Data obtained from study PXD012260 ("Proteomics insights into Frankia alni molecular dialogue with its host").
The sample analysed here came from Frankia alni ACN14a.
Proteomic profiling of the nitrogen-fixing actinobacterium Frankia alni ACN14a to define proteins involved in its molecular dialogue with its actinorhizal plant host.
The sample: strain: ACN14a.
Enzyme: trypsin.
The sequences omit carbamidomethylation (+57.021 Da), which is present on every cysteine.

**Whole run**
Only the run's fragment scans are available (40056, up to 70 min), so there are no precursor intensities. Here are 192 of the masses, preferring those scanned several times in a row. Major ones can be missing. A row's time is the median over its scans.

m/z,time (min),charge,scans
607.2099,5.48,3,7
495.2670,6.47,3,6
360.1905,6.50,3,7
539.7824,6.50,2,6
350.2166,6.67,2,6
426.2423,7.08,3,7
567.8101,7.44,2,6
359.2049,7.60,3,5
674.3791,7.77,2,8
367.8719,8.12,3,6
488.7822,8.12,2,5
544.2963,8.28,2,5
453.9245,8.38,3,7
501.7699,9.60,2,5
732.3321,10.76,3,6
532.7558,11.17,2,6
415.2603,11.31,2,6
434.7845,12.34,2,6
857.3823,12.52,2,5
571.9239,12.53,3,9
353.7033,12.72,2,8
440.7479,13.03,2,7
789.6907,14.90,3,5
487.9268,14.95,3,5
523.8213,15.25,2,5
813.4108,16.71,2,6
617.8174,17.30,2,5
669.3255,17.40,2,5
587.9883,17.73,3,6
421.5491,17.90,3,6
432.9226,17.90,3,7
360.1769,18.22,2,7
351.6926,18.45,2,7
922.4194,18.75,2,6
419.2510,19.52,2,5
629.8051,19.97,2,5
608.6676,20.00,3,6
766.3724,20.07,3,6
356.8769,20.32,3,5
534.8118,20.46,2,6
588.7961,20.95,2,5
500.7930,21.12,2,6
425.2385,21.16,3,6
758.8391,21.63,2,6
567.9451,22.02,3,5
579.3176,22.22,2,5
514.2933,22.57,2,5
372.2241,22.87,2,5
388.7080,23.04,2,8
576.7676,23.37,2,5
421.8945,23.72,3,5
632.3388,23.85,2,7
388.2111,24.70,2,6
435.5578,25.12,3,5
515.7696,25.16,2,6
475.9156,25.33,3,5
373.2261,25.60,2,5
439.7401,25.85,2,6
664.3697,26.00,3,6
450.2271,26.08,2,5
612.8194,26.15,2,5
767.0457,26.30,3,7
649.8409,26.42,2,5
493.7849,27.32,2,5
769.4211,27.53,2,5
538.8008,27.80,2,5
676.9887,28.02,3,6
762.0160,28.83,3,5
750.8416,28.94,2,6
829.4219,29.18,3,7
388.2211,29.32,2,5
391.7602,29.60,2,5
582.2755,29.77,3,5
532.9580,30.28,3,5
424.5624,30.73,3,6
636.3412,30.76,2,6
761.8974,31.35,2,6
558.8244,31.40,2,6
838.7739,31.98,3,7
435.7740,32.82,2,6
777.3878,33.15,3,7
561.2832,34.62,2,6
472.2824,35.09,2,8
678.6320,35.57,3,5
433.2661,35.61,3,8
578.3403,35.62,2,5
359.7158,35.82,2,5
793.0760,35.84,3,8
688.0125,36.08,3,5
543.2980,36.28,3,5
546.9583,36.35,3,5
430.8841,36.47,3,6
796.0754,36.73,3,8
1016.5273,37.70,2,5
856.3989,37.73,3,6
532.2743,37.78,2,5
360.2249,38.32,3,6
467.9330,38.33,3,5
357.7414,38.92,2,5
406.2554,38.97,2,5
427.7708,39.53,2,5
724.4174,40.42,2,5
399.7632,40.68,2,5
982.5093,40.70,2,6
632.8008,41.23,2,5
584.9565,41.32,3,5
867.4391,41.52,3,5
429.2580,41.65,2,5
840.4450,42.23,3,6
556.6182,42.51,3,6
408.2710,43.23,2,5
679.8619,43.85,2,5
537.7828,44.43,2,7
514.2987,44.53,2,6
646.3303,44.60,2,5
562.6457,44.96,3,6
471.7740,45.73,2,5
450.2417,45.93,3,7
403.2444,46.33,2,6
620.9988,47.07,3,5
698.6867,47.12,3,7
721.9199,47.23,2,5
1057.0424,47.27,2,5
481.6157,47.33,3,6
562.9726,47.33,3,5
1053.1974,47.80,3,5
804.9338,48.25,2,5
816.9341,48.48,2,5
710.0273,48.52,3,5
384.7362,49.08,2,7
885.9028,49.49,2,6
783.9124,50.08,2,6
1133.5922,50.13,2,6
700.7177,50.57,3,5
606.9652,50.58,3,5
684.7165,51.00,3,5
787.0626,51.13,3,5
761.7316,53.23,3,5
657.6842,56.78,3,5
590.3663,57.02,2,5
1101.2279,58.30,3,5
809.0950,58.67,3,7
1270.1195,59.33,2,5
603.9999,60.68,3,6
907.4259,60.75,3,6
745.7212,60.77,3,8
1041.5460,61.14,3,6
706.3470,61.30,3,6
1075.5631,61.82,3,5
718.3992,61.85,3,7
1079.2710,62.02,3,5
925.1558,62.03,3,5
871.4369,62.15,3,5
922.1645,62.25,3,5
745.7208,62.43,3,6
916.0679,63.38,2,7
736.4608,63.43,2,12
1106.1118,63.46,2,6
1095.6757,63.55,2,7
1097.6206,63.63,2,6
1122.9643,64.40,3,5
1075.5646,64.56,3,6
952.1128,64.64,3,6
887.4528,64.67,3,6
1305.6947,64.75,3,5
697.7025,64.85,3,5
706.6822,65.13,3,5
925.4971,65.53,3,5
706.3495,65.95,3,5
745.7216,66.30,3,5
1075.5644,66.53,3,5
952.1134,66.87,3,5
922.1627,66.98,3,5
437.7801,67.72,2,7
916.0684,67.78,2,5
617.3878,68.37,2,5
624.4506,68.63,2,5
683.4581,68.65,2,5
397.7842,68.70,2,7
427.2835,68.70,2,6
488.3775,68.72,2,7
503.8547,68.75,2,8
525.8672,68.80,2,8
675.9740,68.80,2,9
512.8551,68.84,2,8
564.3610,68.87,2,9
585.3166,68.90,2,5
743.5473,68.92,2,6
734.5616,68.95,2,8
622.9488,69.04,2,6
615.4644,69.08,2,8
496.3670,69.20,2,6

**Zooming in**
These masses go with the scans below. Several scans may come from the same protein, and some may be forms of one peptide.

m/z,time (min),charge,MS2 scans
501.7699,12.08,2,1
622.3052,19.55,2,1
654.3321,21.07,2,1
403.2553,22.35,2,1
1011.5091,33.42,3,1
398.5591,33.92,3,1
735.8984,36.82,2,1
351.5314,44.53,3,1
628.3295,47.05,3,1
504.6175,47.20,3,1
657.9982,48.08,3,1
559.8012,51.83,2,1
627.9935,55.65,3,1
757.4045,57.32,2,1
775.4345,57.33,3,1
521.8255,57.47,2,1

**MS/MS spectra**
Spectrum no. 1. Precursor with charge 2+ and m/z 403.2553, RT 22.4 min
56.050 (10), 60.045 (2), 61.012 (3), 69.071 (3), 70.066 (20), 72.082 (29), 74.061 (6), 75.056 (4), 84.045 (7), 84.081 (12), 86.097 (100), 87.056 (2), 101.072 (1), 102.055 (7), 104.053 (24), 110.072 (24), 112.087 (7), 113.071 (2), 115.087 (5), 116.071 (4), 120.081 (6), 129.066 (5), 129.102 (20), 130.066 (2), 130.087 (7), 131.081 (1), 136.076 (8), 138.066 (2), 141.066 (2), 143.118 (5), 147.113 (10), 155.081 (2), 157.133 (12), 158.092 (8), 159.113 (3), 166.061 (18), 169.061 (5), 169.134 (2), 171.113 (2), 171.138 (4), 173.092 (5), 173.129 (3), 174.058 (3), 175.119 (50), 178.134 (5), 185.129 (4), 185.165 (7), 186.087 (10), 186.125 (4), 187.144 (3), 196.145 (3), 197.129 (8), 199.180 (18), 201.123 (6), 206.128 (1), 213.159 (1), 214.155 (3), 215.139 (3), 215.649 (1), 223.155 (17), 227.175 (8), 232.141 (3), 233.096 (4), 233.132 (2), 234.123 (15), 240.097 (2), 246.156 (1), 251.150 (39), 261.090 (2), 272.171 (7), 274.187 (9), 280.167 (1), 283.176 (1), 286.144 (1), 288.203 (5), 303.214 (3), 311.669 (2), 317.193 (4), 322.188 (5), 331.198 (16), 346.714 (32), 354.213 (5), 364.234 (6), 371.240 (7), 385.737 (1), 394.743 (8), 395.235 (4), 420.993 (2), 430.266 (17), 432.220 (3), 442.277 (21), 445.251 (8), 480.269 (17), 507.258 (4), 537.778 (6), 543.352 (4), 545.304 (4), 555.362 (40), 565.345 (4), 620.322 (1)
Sequences that fit: {"LHLAPVR": "very high"}
Source protein: Putative gluconeogenesis factor (FRAAL4591, Q0RH02)
Explained peaks:
y1 +R: 175.119
y2 +V: 274.187
y3 +P: 371.240
y4 +A: 442.277
y5 +L: 555.362
y6 2+ +H: 346.714
b2 +LH: 251.150
b3 +L: 364.234
y1-NH3: 158.092
y3-NH3: 354.213
a2: 223.155
p-NH3 2+: 394.743
internal-LA-CO: 157.133
internal-PV-CO: 169.134
internal-LA: 185.129
internal-PV: 197.129
internal-HLA: 322.188
immonium P: 70.066
immonium V: 72.082
immonium L/I: 86.097
immonium H: 110.072
immonium R-NH3: 112.087

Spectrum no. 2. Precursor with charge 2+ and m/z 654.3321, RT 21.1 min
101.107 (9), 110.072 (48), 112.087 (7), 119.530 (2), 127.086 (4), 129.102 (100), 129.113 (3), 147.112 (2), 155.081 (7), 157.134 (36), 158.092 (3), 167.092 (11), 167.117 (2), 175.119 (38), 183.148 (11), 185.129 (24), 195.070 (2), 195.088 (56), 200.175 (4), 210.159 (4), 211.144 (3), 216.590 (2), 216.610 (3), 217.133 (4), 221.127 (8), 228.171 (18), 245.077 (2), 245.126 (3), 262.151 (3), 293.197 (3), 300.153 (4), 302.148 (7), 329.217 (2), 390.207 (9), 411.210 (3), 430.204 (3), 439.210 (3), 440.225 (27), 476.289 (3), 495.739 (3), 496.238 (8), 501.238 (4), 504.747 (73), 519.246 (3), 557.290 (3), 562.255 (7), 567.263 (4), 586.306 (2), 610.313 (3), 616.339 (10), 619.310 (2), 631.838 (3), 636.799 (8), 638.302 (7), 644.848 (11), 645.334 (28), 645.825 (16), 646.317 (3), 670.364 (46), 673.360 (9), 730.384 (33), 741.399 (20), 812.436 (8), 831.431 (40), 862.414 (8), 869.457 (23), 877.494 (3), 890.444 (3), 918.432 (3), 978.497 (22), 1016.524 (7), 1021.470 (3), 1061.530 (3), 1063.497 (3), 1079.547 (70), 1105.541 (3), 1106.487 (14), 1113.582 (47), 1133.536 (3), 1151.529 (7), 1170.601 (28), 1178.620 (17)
Sequences that fit: {"HGPFGAAPAAAGGAR": "very high"}
Source protein: FtsK domain-containing protein (FRAAL2279, Q0RNG0)
Explained peaks:
y1 +R: 175.119
y8: 670.364
y9 +A: 741.399
y10 +A: 812.436
y11 +G: 869.457
y12 +F: 1016.524
y13 +P: 1113.582
y13 2+: 557.290
y14 +G: 1170.601
b2 +HG: 195.088
b4 +PF: 439.210
b5 +G: 496.238
b6 +A: 567.263
b7 +A: 638.302
b14: 1133.536
y1-NH3: 158.092
a2: 167.092
a4: 411.210
a7: 610.313
p-H2O 2+: 645.334
p-NH3 2+: 645.825
internal-GPF: 302.148
immonium H: 110.072
immonium R-NH3: 112.087
immonium R: 129.113
Probable co-eluting peptide: KVTFTGGPATATR, charge 2, m/z 653.86; its peaks: b2 228.171, b3 329.217, b4 476.289, y6 616.339, y7 673.360, y8 730.384, y9 831.431, y10 978.497, y11 1079.547, y12 1178.620

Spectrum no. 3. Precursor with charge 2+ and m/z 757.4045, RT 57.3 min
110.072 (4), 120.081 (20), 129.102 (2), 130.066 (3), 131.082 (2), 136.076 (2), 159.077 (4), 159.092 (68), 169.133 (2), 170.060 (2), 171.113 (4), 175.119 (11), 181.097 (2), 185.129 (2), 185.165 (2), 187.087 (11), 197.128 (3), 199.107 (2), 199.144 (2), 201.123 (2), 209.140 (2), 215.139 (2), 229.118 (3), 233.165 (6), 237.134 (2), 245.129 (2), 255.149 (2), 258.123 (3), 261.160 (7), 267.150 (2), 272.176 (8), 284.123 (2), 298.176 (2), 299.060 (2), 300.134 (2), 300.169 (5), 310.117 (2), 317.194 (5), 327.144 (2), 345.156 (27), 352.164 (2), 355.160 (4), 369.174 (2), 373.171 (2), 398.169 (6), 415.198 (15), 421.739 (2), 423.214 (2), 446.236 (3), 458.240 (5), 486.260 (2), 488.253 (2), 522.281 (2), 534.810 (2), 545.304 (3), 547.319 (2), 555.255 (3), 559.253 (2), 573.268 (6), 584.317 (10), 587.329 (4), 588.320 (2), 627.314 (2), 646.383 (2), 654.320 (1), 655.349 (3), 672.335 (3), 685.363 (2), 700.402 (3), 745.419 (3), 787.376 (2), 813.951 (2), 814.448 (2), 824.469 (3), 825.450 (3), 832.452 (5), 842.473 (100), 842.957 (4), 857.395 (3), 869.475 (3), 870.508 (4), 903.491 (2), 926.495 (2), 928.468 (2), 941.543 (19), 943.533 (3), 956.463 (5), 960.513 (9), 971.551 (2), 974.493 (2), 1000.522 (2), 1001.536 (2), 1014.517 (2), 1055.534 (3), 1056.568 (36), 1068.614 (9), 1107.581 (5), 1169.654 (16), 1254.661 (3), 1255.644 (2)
Sequences that fit: {"SAWLDVPSLVEAAR": "very high"}
Source protein: Biotin synthase (bioB, Q0RD46)
Explained peaks:
y1 +R: 175.119
y3 +AA: 317.194
y4 +E: 446.236
y5 +V: 545.304
y7 +SL: 745.419
y8 +P: 842.473
y8 2+: 421.739
y9 +V: 941.543
y10 +D: 1056.568
y11 +L: 1169.654
b2 +SA: 159.077
b3 +W: 345.156
b4 +L: 458.240
b5 +D: 573.268
b6 +V: 672.335
y3-NH3: 300.169
y8-H2O: 824.469
y8-NH3: 825.450
b3-H2O: 327.144
b5-H2O: 555.255
b6-H2O: 654.320
a2: 131.082
internal-VP-CO: 169.133
internal-VP: 197.128
internal-SL: 201.123
internal-LD: 229.118
internal-AW: 258.123
internal-PSL: 298.176
internal-WLD: 415.198
immonium W: 159.092
Probable co-eluting peptide: HVWVYDGVVFPTIGLNAVAGR, charge 3, m/z 757.40; its peaks: b2 237.134, b3 423.214, b4 522.281, y6 587.329, b7 857.395, b8 956.463, b9 1055.534, y11 1068.614

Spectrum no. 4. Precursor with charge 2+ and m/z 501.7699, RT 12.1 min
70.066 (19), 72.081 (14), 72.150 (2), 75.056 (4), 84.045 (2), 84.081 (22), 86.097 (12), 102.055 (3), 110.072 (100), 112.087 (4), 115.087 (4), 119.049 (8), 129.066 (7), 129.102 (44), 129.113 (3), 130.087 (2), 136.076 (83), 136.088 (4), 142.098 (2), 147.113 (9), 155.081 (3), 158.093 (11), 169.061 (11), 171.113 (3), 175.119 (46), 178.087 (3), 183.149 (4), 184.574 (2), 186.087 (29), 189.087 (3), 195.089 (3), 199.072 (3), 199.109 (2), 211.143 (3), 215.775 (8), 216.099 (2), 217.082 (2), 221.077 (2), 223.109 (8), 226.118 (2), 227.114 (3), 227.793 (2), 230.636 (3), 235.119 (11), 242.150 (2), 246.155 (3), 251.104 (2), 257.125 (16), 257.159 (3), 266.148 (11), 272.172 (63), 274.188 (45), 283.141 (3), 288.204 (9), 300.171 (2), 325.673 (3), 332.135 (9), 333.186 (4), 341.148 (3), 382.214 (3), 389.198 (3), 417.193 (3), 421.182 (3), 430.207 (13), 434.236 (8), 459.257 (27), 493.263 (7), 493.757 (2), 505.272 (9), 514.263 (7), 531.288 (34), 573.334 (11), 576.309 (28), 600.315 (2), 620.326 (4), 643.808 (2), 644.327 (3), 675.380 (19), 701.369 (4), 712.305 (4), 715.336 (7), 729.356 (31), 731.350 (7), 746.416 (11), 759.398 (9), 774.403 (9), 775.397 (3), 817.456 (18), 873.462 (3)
Sequences that fit: {"GQAAVATTAGR": "very high"}
Source protein: Putative gluconeogenesis factor (FRAAL4591, Q0RH02)
Explained peaks:
y1 +R: 175.119
y5: 505.272
y6 +A: 576.309
y7 +V: 675.380
y8 +A: 746.416
y9 +A: 817.456
b2 +GQ: 186.087
b3 +A: 257.125
b2-NH3: 169.061
a2: 158.093
p-NH3 2+: 493.263
internal-AAV: 242.150
immonium V: 72.081
immonium Q-NH3: 84.045
immonium R-NH3: 112.087
immonium R: 129.113

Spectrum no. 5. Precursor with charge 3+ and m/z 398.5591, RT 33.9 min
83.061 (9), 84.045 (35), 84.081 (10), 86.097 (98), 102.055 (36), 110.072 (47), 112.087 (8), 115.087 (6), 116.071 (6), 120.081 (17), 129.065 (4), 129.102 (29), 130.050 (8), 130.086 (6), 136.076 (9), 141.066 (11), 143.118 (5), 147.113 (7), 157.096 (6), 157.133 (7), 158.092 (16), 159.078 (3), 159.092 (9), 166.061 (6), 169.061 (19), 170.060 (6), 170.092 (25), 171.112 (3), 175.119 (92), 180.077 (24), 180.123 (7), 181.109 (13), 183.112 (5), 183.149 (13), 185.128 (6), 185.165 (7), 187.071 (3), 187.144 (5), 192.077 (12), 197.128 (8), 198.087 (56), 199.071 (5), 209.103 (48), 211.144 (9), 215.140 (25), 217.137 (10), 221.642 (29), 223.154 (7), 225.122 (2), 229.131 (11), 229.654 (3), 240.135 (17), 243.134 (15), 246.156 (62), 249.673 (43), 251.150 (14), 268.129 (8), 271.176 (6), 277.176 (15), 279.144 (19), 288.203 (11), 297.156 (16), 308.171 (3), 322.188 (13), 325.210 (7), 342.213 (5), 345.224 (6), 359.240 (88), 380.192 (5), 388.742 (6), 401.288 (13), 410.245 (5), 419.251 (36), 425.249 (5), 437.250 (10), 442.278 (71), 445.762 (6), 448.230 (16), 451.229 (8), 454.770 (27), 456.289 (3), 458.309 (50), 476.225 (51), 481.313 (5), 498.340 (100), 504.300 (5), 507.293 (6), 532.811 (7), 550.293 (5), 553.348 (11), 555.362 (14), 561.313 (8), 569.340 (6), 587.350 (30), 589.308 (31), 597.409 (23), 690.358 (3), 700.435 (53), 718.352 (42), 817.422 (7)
Sequences that fit: {"EGVAHLEVLAR": "very high"}
Source protein: FtsK domain-containing protein (FRAAL2279, Q0RNG0)
Explained peaks:
y1 +R: 175.119
y2 +A: 246.156
y3 +L: 359.240
y3 2+: 180.123
y4 +V: 458.309
y5 +E: 587.350
y6 +L: 700.435
y7 2+ +H: 419.251
y8 2+ +A: 454.770
y9 2+ +V: 504.300
y10 2+ +G: 532.811
b2 +EG: 187.071
y1-NH3: 158.092
y2-NH3: 229.131
y3-NH3: 342.213
y5-H2O: 569.340
y7-H2O 2+: 410.245
y8-H2O 2+: 445.762
b2-H2O: 169.061
b3-H2O: 268.129
b5-H2O: 476.225
b6-H2O: 589.308
b7-H2O: 718.352
b8-H2O: 817.422
a1: 102.055
a2: 159.078
internal-GV-CO: 129.102
internal-VA-CO: 143.118
internal-GV: 157.096
internal-LA-CO: 157.133
internal-VA: 171.112
internal-AH-CO: 181.109
internal-LA: 185.128
internal-AH: 209.103
internal-LE-CO: 215.140
internal-HL-CO: 223.154
internal-LE-H2O: 225.122
internal-LE: 243.134
internal-HL: 251.150
internal-VAH: 308.171
internal-AHL: 322.188
internal-HLE: 380.192
internal-AHLE: 451.229
immonium E-H2O: 84.045
immonium L/I: 86.097
immonium H: 110.072
immonium R-NH3: 112.087

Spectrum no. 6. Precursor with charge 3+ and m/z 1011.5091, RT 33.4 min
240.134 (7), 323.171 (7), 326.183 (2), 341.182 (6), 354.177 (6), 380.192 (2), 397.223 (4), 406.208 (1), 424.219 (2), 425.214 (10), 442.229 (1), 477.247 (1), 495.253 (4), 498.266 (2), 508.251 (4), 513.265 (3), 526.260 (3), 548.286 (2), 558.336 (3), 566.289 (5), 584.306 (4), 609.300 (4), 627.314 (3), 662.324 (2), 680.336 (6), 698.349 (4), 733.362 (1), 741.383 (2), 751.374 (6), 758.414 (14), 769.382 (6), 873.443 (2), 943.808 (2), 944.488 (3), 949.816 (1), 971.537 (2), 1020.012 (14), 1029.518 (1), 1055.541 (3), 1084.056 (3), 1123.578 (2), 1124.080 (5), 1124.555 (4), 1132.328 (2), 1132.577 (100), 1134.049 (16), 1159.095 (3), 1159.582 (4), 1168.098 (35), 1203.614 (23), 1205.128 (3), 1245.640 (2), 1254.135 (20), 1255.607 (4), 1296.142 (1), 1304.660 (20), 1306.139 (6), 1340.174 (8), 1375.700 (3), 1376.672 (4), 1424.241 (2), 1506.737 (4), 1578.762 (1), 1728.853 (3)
Sequences that fit: {"GGAPAATTAAPGAPGRPGTATGSQGVDAELAQAR": "high"}
Source protein: FtsK domain-containing protein (FRAAL2279, Q0RNG0)
Explained peaks:
y5: 558.336
y7 +AE: 758.414
y8 +D: 873.443
y10 +GV: 1029.518
y18: 1728.853
y21 2+ +PGR: 1020.012
y22 2+ +A: 1055.541
y23 2+ +G: 1084.056
y24 2+ +P: 1132.577
y25 2+ +A: 1168.098
y26 2+ +A: 1203.614
y27 2+ +T: 1254.135
y29 2+ +AT: 1340.174
y30 2+ +A: 1375.700
y31 2+ +P: 1424.241
y31 3+: 949.816
b5: 354.177
b6 +A: 425.214
b7 +T: 526.260
b8 +T: 627.314
b9 +A: 698.349
b10 +A: 769.382
b16: 1304.660
y7-NH3: 741.383
y24-H2O 2+: 1123.578
y24-NH3 2+: 1124.080
y25-H2O 2+: 1159.095
y25-NH3 2+: 1159.582
y27-NH3 2+: 1245.640
y28-NH3 2+: 1296.142
b7-H2O: 508.251
b8-H2O: 609.300
b9-H2O: 680.336
b10-H2O: 751.374
a5: 326.183
a6: 397.223
a7: 498.266
internal-APA: 240.134
internal-PGAP: 323.171
internal-PAAT: 341.182
internal-PGAPG: 380.192
internal-ELAQ: 442.229
internal-PAATTA: 513.265

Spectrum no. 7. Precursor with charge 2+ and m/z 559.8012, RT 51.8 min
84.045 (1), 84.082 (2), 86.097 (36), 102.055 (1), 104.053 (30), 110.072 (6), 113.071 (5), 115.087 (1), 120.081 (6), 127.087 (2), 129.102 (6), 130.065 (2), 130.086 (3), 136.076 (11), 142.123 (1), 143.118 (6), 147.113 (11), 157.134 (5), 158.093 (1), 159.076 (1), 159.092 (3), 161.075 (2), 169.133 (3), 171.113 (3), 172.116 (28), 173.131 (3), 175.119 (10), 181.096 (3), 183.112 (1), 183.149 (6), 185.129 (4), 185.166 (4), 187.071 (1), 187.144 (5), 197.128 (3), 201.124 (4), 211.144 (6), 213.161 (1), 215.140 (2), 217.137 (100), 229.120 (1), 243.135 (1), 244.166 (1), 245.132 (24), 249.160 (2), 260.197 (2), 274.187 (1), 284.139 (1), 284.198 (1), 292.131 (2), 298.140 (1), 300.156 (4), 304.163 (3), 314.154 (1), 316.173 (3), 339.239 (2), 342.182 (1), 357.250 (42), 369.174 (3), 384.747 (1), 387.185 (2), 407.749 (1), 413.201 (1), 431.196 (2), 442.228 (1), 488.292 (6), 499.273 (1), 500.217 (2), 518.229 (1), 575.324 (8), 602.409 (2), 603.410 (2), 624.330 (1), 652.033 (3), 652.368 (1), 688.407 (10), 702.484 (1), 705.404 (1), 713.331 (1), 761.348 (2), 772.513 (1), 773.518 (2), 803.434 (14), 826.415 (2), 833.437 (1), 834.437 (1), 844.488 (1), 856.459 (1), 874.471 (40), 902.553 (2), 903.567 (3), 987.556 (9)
Sequences that fit: {"MLADLSMPIK": "very high"}
Source protein: Biotin synthase (bioB, Q0RD46)
Explained peaks:
y1 +K: 147.113
y2 +I: 260.197
y3 +P: 357.250
y4 +M: 488.292
y5 +S: 575.324
y6 +L: 688.407
y7 +D: 803.434
y8 +A: 874.471
y9 +L: 987.556
b2 +ML: 245.132
b3 +A: 316.173
b4 +D: 431.196
y1-H2O: 129.102
y1-NH3: 130.086
y3-H2O: 339.239
y8-H2O: 856.459
a2: 217.137
internal-LA-CO: 157.134
internal-AD-CO: 159.076
internal-LS-H2O: 183.112
internal-PI-CO: 183.149
internal-LA: 185.129
internal-AD: 187.071
internal-LS: 201.124
internal-PI: 211.144
internal-DL: 229.120
internal-LAD: 300.156
internal-MPI: 342.182
internal-ADLS: 387.185
immonium K-NH3: 84.082
immonium L/I: 86.097
immonium M: 104.053

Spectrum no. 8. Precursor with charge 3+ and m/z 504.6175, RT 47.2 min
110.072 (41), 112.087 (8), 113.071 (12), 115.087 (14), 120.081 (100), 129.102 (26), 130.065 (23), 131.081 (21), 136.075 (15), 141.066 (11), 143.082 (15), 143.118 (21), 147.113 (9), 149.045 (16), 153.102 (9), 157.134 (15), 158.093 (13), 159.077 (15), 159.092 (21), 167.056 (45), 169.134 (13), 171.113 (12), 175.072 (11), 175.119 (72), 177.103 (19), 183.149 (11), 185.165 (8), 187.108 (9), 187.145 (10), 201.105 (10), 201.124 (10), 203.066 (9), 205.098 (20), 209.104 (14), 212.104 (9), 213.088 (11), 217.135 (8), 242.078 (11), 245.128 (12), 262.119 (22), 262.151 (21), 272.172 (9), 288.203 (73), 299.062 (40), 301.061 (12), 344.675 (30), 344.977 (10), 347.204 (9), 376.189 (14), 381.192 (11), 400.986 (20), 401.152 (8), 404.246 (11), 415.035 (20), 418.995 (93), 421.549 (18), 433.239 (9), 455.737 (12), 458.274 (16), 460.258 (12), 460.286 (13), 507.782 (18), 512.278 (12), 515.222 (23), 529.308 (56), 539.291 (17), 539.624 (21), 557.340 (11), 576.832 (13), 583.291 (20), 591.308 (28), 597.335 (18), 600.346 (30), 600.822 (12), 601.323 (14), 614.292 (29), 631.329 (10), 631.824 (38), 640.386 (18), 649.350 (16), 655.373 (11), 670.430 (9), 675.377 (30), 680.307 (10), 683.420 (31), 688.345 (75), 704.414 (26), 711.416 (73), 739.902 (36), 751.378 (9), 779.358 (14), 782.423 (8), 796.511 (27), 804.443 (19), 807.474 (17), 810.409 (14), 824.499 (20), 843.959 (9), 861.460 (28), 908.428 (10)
Sequences that fit: {"LRAELGALPMGDLR": "high"}
Source protein: Putative gluconeogenesis factor (FRAAL4591, Q0RH02)
Explained peaks:
y1 +R: 175.119
y2 +L: 288.203
y6: 688.345
y6 2+: 344.675
b7: 711.416
b8 +L: 824.499
y1-NH3: 158.093
b7-H2O 2+: 347.204
b8-NH3: 807.474
a7: 683.420
internal-PMGD: 401.152
immonium R-NH3: 112.087
Probable co-eluting peptide: ARGDDVPVLMLTAR, charge 3, m/z 505.28; its peaks: y4 460.286, b5 515.222, b6 614.292, y6 704.414, b8 810.409

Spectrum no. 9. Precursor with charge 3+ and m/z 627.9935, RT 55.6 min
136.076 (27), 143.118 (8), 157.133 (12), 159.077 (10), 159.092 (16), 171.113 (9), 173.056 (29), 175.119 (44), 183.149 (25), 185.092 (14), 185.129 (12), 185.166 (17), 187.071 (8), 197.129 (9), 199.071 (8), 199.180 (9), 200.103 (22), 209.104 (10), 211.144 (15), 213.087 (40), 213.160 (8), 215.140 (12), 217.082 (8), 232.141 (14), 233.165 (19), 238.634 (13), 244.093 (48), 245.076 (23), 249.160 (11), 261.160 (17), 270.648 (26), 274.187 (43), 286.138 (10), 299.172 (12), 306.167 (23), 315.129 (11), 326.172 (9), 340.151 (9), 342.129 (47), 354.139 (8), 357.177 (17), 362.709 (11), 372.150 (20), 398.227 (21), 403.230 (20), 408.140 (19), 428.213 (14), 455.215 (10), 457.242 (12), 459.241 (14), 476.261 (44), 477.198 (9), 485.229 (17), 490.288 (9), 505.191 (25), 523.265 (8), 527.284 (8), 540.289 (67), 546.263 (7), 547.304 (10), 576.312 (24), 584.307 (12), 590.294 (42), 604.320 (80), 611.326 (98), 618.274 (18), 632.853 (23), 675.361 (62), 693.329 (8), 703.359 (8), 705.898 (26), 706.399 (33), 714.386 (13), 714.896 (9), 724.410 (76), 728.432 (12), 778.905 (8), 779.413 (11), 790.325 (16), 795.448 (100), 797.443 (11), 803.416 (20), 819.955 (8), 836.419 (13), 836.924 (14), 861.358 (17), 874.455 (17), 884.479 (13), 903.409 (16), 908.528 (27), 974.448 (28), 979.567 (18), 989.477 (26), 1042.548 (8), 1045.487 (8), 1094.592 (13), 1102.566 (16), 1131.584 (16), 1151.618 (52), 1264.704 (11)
Sequences that fit: {"LPDEYLGDALALAHEVR": "very high"}
Source protein: Biotin synthase (bioB, Q0RD46)
Explained peaks:
y1 +R: 175.119
y2 +V: 274.187
y3 +E: 403.230
y4 +H: 540.289
y4 2+: 270.648
y5 +A: 611.326
y5 2+: 306.167
y6 +L: 724.410
y6 2+: 362.709
y7 +A: 795.448
y7 2+: 398.227
y8 +L: 908.528
y9 +A: 979.567
y9 2+: 490.288
y10 +D: 1094.592
y11 +G: 1151.618
y11 2+: 576.312
y12 +L: 1264.704
y12 2+: 632.853
y13 2+ +Y: 714.386
y14 2+ +E: 778.905
y15 2+ +D: 836.419
b2 +LP: 211.144
b3 +D: 326.172
b4 +E: 455.215
b5 +Y: 618.274
b8 +LGD: 903.409
b9 +A: 974.448
y4-NH3: 523.265
y6-H2O: 706.399
a2: 183.149
internal-LG-CO: 143.118
internal-AL-CO: 157.133
internal-DA-CO: 159.077
internal-LG: 171.113
internal-GD: 173.056
internal-PD-CO: 185.092
internal-AL: 185.129
internal-DA: 187.071
internal-AH: 209.104
internal-PD: 213.087
internal-DE-CO: 217.082
internal-GDA: 244.093
internal-DE: 245.076
internal-LGD: 286.138
internal-PDE: 342.129
internal-LGDA: 357.177
internal-DEY: 408.140
internal-PDEY: 505.191
immonium Y: 136.076
y14 2+ isotope: 779.413
y15 2+ isotope: 836.924

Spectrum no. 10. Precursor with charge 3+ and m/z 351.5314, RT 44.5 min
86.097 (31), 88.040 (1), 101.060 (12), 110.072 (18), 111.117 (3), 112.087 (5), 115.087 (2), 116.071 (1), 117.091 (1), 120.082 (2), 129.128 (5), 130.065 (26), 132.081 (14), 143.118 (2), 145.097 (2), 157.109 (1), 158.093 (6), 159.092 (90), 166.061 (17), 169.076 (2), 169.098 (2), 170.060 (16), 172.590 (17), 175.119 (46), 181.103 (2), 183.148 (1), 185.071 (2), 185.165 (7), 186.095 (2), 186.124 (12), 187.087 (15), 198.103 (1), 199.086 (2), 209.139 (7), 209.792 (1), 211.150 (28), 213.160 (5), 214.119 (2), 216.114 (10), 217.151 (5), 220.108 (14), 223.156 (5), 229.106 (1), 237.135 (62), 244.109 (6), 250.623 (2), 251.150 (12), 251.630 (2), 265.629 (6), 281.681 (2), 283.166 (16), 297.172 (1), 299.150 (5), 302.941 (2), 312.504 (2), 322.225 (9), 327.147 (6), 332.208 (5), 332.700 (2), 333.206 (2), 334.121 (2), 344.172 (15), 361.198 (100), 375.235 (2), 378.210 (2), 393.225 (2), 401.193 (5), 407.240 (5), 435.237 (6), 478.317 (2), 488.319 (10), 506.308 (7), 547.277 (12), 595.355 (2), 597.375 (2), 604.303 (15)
Sequences that fit: {"VHLVGWWR": "very high"}
Source protein: FtsK domain-containing protein (FRAAL2279, Q0RNG0)
Explained peaks:
y1 +R: 175.119
y2 +W: 361.198
y2 2+: 181.103
y3 +W: 547.277
y4 +G: 604.303
b2 +VH: 237.135
b5 +LVG: 506.308
y1-H2O: 157.109
y1-NH3: 158.093
y2-NH3: 344.172
y2-NH3 2+: 172.590
y3-NH3 2+: 265.629
b3-H2O: 332.208
a2: 209.139
a3: 322.225
a5: 478.317
internal-LV-CO: 185.165
internal-LV: 213.160
internal-GW-CO: 216.114
internal-HL-CO: 223.156
internal-GW: 244.109
internal-HL: 251.150
internal-HLVG: 407.240
immonium L/I: 86.097
immonium H: 110.072
immonium R-NH3: 112.087
immonium W: 159.092

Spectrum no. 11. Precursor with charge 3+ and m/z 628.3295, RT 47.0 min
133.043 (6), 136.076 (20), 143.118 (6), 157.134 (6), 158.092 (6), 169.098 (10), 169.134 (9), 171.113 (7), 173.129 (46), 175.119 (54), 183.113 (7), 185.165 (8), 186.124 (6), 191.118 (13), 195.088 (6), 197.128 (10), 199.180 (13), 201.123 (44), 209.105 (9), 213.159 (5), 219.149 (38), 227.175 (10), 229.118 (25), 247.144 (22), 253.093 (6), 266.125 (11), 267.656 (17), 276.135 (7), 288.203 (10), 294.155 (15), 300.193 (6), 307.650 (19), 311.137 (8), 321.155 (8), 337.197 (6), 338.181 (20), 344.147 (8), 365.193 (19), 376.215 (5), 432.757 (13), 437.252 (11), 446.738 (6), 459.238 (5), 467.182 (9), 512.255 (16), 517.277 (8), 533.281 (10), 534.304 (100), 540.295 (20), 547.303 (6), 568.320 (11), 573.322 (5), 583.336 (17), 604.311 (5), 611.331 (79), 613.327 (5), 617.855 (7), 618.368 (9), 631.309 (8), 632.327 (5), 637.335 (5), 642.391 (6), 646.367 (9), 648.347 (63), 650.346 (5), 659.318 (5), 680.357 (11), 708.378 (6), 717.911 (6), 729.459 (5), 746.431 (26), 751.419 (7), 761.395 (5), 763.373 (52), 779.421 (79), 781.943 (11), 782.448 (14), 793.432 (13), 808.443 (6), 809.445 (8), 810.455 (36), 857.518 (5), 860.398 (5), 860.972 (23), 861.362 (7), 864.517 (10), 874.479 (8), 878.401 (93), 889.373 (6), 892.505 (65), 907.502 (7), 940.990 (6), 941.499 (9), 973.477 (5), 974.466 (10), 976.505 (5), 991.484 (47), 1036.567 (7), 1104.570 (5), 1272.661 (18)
Sequences that fit: {"VFVGHAPAILDDNPVYR": "very high"}
Source protein: FtsK domain-containing protein (FRAAL2279, Q0RNG0)
Explained peaks:
y1 +R: 175.119
y2 +Y: 338.181
y3 +V: 437.252
y4 +P: 534.304
y4 2+: 267.656
y5 +N: 648.347
y6 +D: 763.373
y7 +D: 878.401
y8 +L: 991.484
y9 +I: 1104.570
y11 +PA: 1272.661
b2 +VF: 247.144
b5 +VGH: 540.295
b6 +A: 611.331
b7 +P: 708.378
b8 +A: 779.421
b9 +I: 892.505
y1-NH3: 158.092
y2-NH3: 321.155
y4-NH3: 517.277
y7-H2O: 860.398
y8-H2O: 973.477
y8-NH3: 974.466
a2: 219.149
a6: 583.336
internal-AP: 169.098
internal-PV-CO: 169.134
internal-GH: 195.088
internal-PV: 197.128
internal-IL-CO: 199.180
internal-LD-CO: 201.123
internal-HA: 209.105
internal-IL: 227.175
internal-LD: 229.118
internal-GHA: 266.125
internal-VGH: 294.155
internal-LDD: 344.147
internal-VGHA: 365.193
immonium Y: 136.076

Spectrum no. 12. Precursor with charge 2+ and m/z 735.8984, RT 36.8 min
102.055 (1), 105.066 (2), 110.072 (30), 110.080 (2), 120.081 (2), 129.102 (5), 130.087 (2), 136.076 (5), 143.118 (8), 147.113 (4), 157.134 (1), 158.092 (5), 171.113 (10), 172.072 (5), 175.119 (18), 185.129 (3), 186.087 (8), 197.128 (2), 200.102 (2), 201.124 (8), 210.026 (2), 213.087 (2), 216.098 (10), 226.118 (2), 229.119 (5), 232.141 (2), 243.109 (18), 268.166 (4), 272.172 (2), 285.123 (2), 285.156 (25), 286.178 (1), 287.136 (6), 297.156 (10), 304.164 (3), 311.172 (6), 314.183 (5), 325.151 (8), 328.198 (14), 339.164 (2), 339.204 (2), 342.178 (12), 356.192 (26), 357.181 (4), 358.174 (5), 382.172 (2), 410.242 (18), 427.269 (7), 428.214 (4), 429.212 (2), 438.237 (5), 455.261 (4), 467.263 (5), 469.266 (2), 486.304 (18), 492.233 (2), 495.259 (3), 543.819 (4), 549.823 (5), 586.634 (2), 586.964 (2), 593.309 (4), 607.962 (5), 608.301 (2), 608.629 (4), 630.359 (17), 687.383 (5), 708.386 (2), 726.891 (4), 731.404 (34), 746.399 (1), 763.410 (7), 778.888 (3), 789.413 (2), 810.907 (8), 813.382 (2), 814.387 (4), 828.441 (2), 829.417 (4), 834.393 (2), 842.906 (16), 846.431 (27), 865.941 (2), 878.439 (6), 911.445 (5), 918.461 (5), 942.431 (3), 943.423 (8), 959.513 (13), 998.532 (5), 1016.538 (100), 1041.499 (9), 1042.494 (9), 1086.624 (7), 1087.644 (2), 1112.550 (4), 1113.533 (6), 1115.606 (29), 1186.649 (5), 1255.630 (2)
Sequences that fit: {"IGNAVGLDTPASTVR": "very high"}
Source protein: Cobalamin biosynthesis protein cobN (cobN, Q0RNB0)
Explained peaks:
y1 +R: 175.119
y6: 630.359
y7 +T: 731.404
y8 +D: 846.431
y9 +L: 959.513
y10 +G: 1016.538
y11 +V: 1115.606
y12 +A: 1186.649
b2 +IG: 171.113
b3 +N: 285.156
b4 +A: 356.192
b5 +V: 455.261
y1-NH3: 158.092
y10-H2O: 998.532
b4-NH3: 339.164
b5-NH3: 438.237
b6-NH3: 495.259
a2: 143.118
a4: 328.198
a5: 427.269
p-H2O 2+: 726.891
internal-GN: 172.072
internal-NA: 186.087
internal-TV: 201.124
internal-LD: 229.119
internal-GNA: 243.109
internal-GNAV: 342.178

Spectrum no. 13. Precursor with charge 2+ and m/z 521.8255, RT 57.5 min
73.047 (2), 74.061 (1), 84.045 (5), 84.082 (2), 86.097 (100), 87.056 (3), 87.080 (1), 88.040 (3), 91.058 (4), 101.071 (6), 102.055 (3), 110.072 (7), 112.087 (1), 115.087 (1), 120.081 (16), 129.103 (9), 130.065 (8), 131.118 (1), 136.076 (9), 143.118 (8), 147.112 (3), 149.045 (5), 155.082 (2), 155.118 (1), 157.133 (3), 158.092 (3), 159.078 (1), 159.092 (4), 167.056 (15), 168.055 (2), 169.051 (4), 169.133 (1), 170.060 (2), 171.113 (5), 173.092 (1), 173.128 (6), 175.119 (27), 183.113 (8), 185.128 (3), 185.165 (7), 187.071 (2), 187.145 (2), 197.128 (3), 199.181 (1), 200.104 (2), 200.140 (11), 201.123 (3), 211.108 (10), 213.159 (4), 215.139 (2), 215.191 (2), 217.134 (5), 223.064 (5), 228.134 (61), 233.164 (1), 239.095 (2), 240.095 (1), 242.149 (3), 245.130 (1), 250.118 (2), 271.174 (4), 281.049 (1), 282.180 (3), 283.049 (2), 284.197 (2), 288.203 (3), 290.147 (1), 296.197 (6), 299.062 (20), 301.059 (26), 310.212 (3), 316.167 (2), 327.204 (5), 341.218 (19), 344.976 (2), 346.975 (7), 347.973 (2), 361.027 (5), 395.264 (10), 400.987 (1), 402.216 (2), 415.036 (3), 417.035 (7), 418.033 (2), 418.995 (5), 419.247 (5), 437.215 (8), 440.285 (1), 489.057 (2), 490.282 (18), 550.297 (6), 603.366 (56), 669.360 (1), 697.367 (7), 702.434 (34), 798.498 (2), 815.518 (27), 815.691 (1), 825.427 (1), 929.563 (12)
Sequences that fit: {"INLVLAMLR": "very high"}
Source protein: Cobalamin biosynthesis protein cobN (cobN, Q0RNB0)
Explained peaks:
y1 +R: 175.119
y2 +L: 288.203
y3 +M: 419.247
y4 +A: 490.282
y5 +L: 603.366
y6 +V: 702.434
y7 +L: 815.518
y8 +N: 929.563
b2 +IN: 228.134
b3 +L: 341.218
b4 +V: 440.285
y1-NH3: 158.092
y2-NH3: 271.174
y3-NH3: 402.216
y7-NH3: 798.498
b2-NH3: 211.108
a2: 200.140
internal-LA-CO: 157.133
internal-LA: 185.128
internal-LV-CO: 185.165
internal-LV: 213.159
internal-ML: 245.130
internal-VLA: 284.197
internal-LAM: 316.167
internal-NLV: 327.204
immonium L/I: 86.097
immonium N: 87.056
immonium R-NH3: 112.087

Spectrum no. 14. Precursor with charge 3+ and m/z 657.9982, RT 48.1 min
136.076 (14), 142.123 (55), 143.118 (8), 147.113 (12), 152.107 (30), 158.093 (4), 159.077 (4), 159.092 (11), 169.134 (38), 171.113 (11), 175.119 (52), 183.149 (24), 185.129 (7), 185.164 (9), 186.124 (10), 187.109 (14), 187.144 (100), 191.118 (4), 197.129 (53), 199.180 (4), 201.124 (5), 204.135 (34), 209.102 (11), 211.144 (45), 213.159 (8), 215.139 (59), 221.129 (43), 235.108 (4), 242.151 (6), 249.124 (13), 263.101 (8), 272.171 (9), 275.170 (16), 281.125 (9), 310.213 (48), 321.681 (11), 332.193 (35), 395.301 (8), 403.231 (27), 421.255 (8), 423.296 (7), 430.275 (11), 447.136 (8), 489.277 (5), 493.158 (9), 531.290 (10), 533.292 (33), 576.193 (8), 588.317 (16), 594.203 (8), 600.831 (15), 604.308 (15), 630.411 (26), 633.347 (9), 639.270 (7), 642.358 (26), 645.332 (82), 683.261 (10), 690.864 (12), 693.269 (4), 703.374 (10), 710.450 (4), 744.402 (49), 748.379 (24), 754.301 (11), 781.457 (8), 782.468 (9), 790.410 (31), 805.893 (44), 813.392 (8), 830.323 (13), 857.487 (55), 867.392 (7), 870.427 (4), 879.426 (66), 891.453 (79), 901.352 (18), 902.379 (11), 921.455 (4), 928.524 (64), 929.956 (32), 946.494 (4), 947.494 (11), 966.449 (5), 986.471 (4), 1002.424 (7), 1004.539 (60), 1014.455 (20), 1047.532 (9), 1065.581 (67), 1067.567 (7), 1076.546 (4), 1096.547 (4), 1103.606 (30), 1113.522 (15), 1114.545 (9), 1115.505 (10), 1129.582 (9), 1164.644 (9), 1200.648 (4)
Sequences that fit: {"LTFDDDTVHALVGGQAGAGK": "very high"}
Source protein: FtsK domain-containing protein (FRAAL2279, Q0RNG0)
Explained peaks:
y1 +K: 147.113
y2 +G: 204.135
y3 +A: 275.170
y4 +G: 332.193
y5 +A: 403.231
y6 +Q: 531.290
y7 +G: 588.317
y8 +G: 645.332
y9 +V: 744.402
y10 +L: 857.487
y11 +A: 928.524
y12 +H: 1065.581
y12 2+: 533.292
y13 +V: 1164.644
y14 2+ +T: 633.347
y15 2+ +D: 690.864
y16 2+ +D: 748.379
y17 2+ +D: 805.893
y18 2+ +F: 879.426
y19 2+ +T: 929.956
b2 +LT: 215.139
b10: 1115.505
y2-H2O: 186.124
y2-NH3: 187.109
y18-H2O 2+: 870.427
b2-H2O: 197.129
a2: 187.144
internal-AL: 185.129
internal-LV-CO: 185.164
internal-TV: 201.124
internal-HA: 209.102
internal-LV: 213.159
internal-TF-CO: 221.129
internal-FD-CO: 235.108
internal-TF: 249.124
internal-FD: 263.101
internal-VHAL: 421.255
internal-DDDT: 447.136
internal-FDDD: 493.158

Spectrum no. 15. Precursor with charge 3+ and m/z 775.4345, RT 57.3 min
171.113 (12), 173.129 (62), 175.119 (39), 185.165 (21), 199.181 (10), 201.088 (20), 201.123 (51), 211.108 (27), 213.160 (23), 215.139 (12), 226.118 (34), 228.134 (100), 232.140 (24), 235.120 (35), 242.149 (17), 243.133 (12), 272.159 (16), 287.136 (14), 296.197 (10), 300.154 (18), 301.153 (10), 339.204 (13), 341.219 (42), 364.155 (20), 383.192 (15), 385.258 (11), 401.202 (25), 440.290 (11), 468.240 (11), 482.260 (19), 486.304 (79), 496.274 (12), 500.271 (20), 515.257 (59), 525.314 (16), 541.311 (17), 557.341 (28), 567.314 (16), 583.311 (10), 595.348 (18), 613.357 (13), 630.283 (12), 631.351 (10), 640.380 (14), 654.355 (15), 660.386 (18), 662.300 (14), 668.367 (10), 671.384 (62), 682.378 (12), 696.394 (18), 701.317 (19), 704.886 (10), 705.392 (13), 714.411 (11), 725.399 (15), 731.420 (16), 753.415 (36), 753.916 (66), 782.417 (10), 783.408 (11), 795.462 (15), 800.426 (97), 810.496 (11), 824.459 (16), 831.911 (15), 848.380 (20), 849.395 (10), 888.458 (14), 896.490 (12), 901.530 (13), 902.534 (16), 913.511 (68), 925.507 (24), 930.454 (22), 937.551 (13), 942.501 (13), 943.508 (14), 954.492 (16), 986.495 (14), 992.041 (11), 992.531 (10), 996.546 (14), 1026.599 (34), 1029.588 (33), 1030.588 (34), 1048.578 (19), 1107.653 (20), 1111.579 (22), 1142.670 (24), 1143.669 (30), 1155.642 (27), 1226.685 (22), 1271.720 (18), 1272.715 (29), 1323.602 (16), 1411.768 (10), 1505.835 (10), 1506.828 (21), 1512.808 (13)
Sequences that fit: {"VQLVVYDPHELGAGLAGFAPLR isolated at M+2": "high"}
Source protein: FtsK domain-containing protein (FRAAL2279, Q0RNG0)
Explained peaks:
y1 +R: 175.119
y3 +PL: 385.258
y6 +GFA: 660.386
y7 +A: 731.420
y9 +GL: 901.530
y11 +GA: 1029.588
y12 +L: 1142.670
y13 +E: 1271.720
y14 2+ +H: 704.886
y15 +P: 1505.835
y15 2+: 753.415
b2 +VQ: 228.134
b3 +L: 341.219
b4 +V: 440.290
b2-NH3: 211.108
b7-NH3: 800.426
b8-H2O: 896.490
internal-LGA: 242.149
internal-ELG: 300.154
y14 2+ isotope: 705.392
y15 2+ isotope: 753.916
y9 isotope: 902.534
y11 isotope: 1030.588
y12 isotope: 1143.669
y13 isotope: 1272.715
y15 isotope: 1506.828

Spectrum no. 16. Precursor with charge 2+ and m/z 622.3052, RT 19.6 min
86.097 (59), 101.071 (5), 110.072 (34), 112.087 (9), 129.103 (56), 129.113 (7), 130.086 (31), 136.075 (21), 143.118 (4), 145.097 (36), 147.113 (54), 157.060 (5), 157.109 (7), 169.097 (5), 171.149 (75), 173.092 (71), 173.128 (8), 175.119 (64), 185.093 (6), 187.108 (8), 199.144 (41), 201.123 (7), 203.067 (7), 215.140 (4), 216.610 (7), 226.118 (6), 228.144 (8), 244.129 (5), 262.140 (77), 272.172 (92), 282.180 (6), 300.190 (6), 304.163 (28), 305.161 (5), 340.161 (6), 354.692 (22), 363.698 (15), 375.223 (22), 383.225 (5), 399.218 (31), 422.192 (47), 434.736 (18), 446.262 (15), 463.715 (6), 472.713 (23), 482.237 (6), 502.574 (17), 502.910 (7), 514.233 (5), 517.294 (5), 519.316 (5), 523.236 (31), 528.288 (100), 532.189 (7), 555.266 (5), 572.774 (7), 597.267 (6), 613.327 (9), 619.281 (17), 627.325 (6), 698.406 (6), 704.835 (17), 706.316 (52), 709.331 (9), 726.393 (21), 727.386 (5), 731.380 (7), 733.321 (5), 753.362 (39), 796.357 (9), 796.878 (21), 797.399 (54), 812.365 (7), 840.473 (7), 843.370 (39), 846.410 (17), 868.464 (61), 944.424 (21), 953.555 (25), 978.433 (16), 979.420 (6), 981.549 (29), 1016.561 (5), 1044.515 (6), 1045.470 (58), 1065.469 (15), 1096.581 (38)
Sequences that fit: {"VVTTHSWEER": "very high"}
Source protein: Biotin synthase (bioB, Q0RD46)
Explained peaks:
y1 +R: 175.119
y2 +E: 304.163
y4 +WE: 619.281
y5 +S: 706.316
y6 +H: 843.370
y6 2+: 422.192
y7 +T: 944.424
y7 2+: 472.713
y8 +T: 1045.470
y8 2+: 523.236
y9 2+ +V: 572.774
b2 +VV: 199.144
b3 +T: 300.190
y1-H2O: 157.109
y7-H2O 2+: 463.715
y8-H2O 2+: 514.233
b3-H2O: 282.180
b4-H2O: 383.225
a2: 171.149
internal-TTH: 340.161
immonium H: 110.072
immonium R-NH3: 112.087
immonium R: 129.113
Probable co-eluting peptide: RAPGSGTVAALDK, charge 2, m/z 621.84; its peaks: y1 147.113, b2 228.144, y2 262.140, y3 375.223, y4 446.262, y5 517.294, b7 627.325, b8 726.393, b10 868.464, b11 981.549, b12 1096.581

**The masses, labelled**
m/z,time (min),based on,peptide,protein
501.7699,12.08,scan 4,GQAAVATTAGR,Putative gluconeogenesis factor (Q0RH02)
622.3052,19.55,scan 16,VVTTHSWEER,bioB
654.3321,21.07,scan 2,HGPFGAAPAAAGGAR,FtsK domain-containing protein (Q0RNG0)
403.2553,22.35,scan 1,LHLAPVR,Putative gluconeogenesis factor (Q0RH02)
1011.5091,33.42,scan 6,GGAPAATTAAPGAPGRPGTATGSQGVDAELAQAR,FtsK domain-containing protein (Q0RNG0)
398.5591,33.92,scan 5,EGVAHLEVLAR,FtsK domain-containing protein (Q0RNG0)
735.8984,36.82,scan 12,IGNAVGLDTPASTVR,cobN
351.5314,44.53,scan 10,VHLVGWWR,FtsK domain-containing protein (Q0RNG0)
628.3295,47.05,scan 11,VFVGHAPAILDDNPVYR,FtsK domain-containing protein (Q0RNG0)
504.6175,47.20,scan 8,LRAELGALPMGDLR,Putative gluconeogenesis factor (Q0RH02)
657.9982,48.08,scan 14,LTFDDDTVHALVGGQAGAGK,FtsK domain-containing protein (Q0RNG0)
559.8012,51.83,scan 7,MLADLSMPIK,bioB
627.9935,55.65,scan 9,LPDEYLGDALALAHEVR,bioB
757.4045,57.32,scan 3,SAWLDVPSLVEAAR,bioB
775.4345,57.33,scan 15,VQLVVYDPHELGAGLAGFAPLR isolated at M+2,FtsK domain-containing protein (Q0RNG0)
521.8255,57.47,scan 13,INLVLAMLR,cobN

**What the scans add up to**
- Scans 1, 4 and 8: 3 peptides of Putative gluconeogenesis factor (FRAAL4591, Q0RH02). These scans cover residues 102-115, 212-222 and 341-347 of its 483 residues.
- Scans 2, 5, 6, 10, 11, 14 and 15: 7 peptides of FtsK domain-containing protein (FRAAL2279, Q0RNG0). These scans cover residues 28-61, 83-97, 168-189, 423-442, 564-574, 691-707 and 973-980 of its 1051 residues.
- Scans 3, 7, 9 and 16: 4 peptides of Biotin synthase (bioB, Q0RD46). These scans cover residues 51-67, 107-120, 199-208 and 336-345 of its 351 residues.
- Scans 12 and 13: 2 peptides of Cobalamin biosynthesis protein cobN (cobN, Q0RNB0). These scans cover residues 380-394 and 718-726 of its 1267 residues.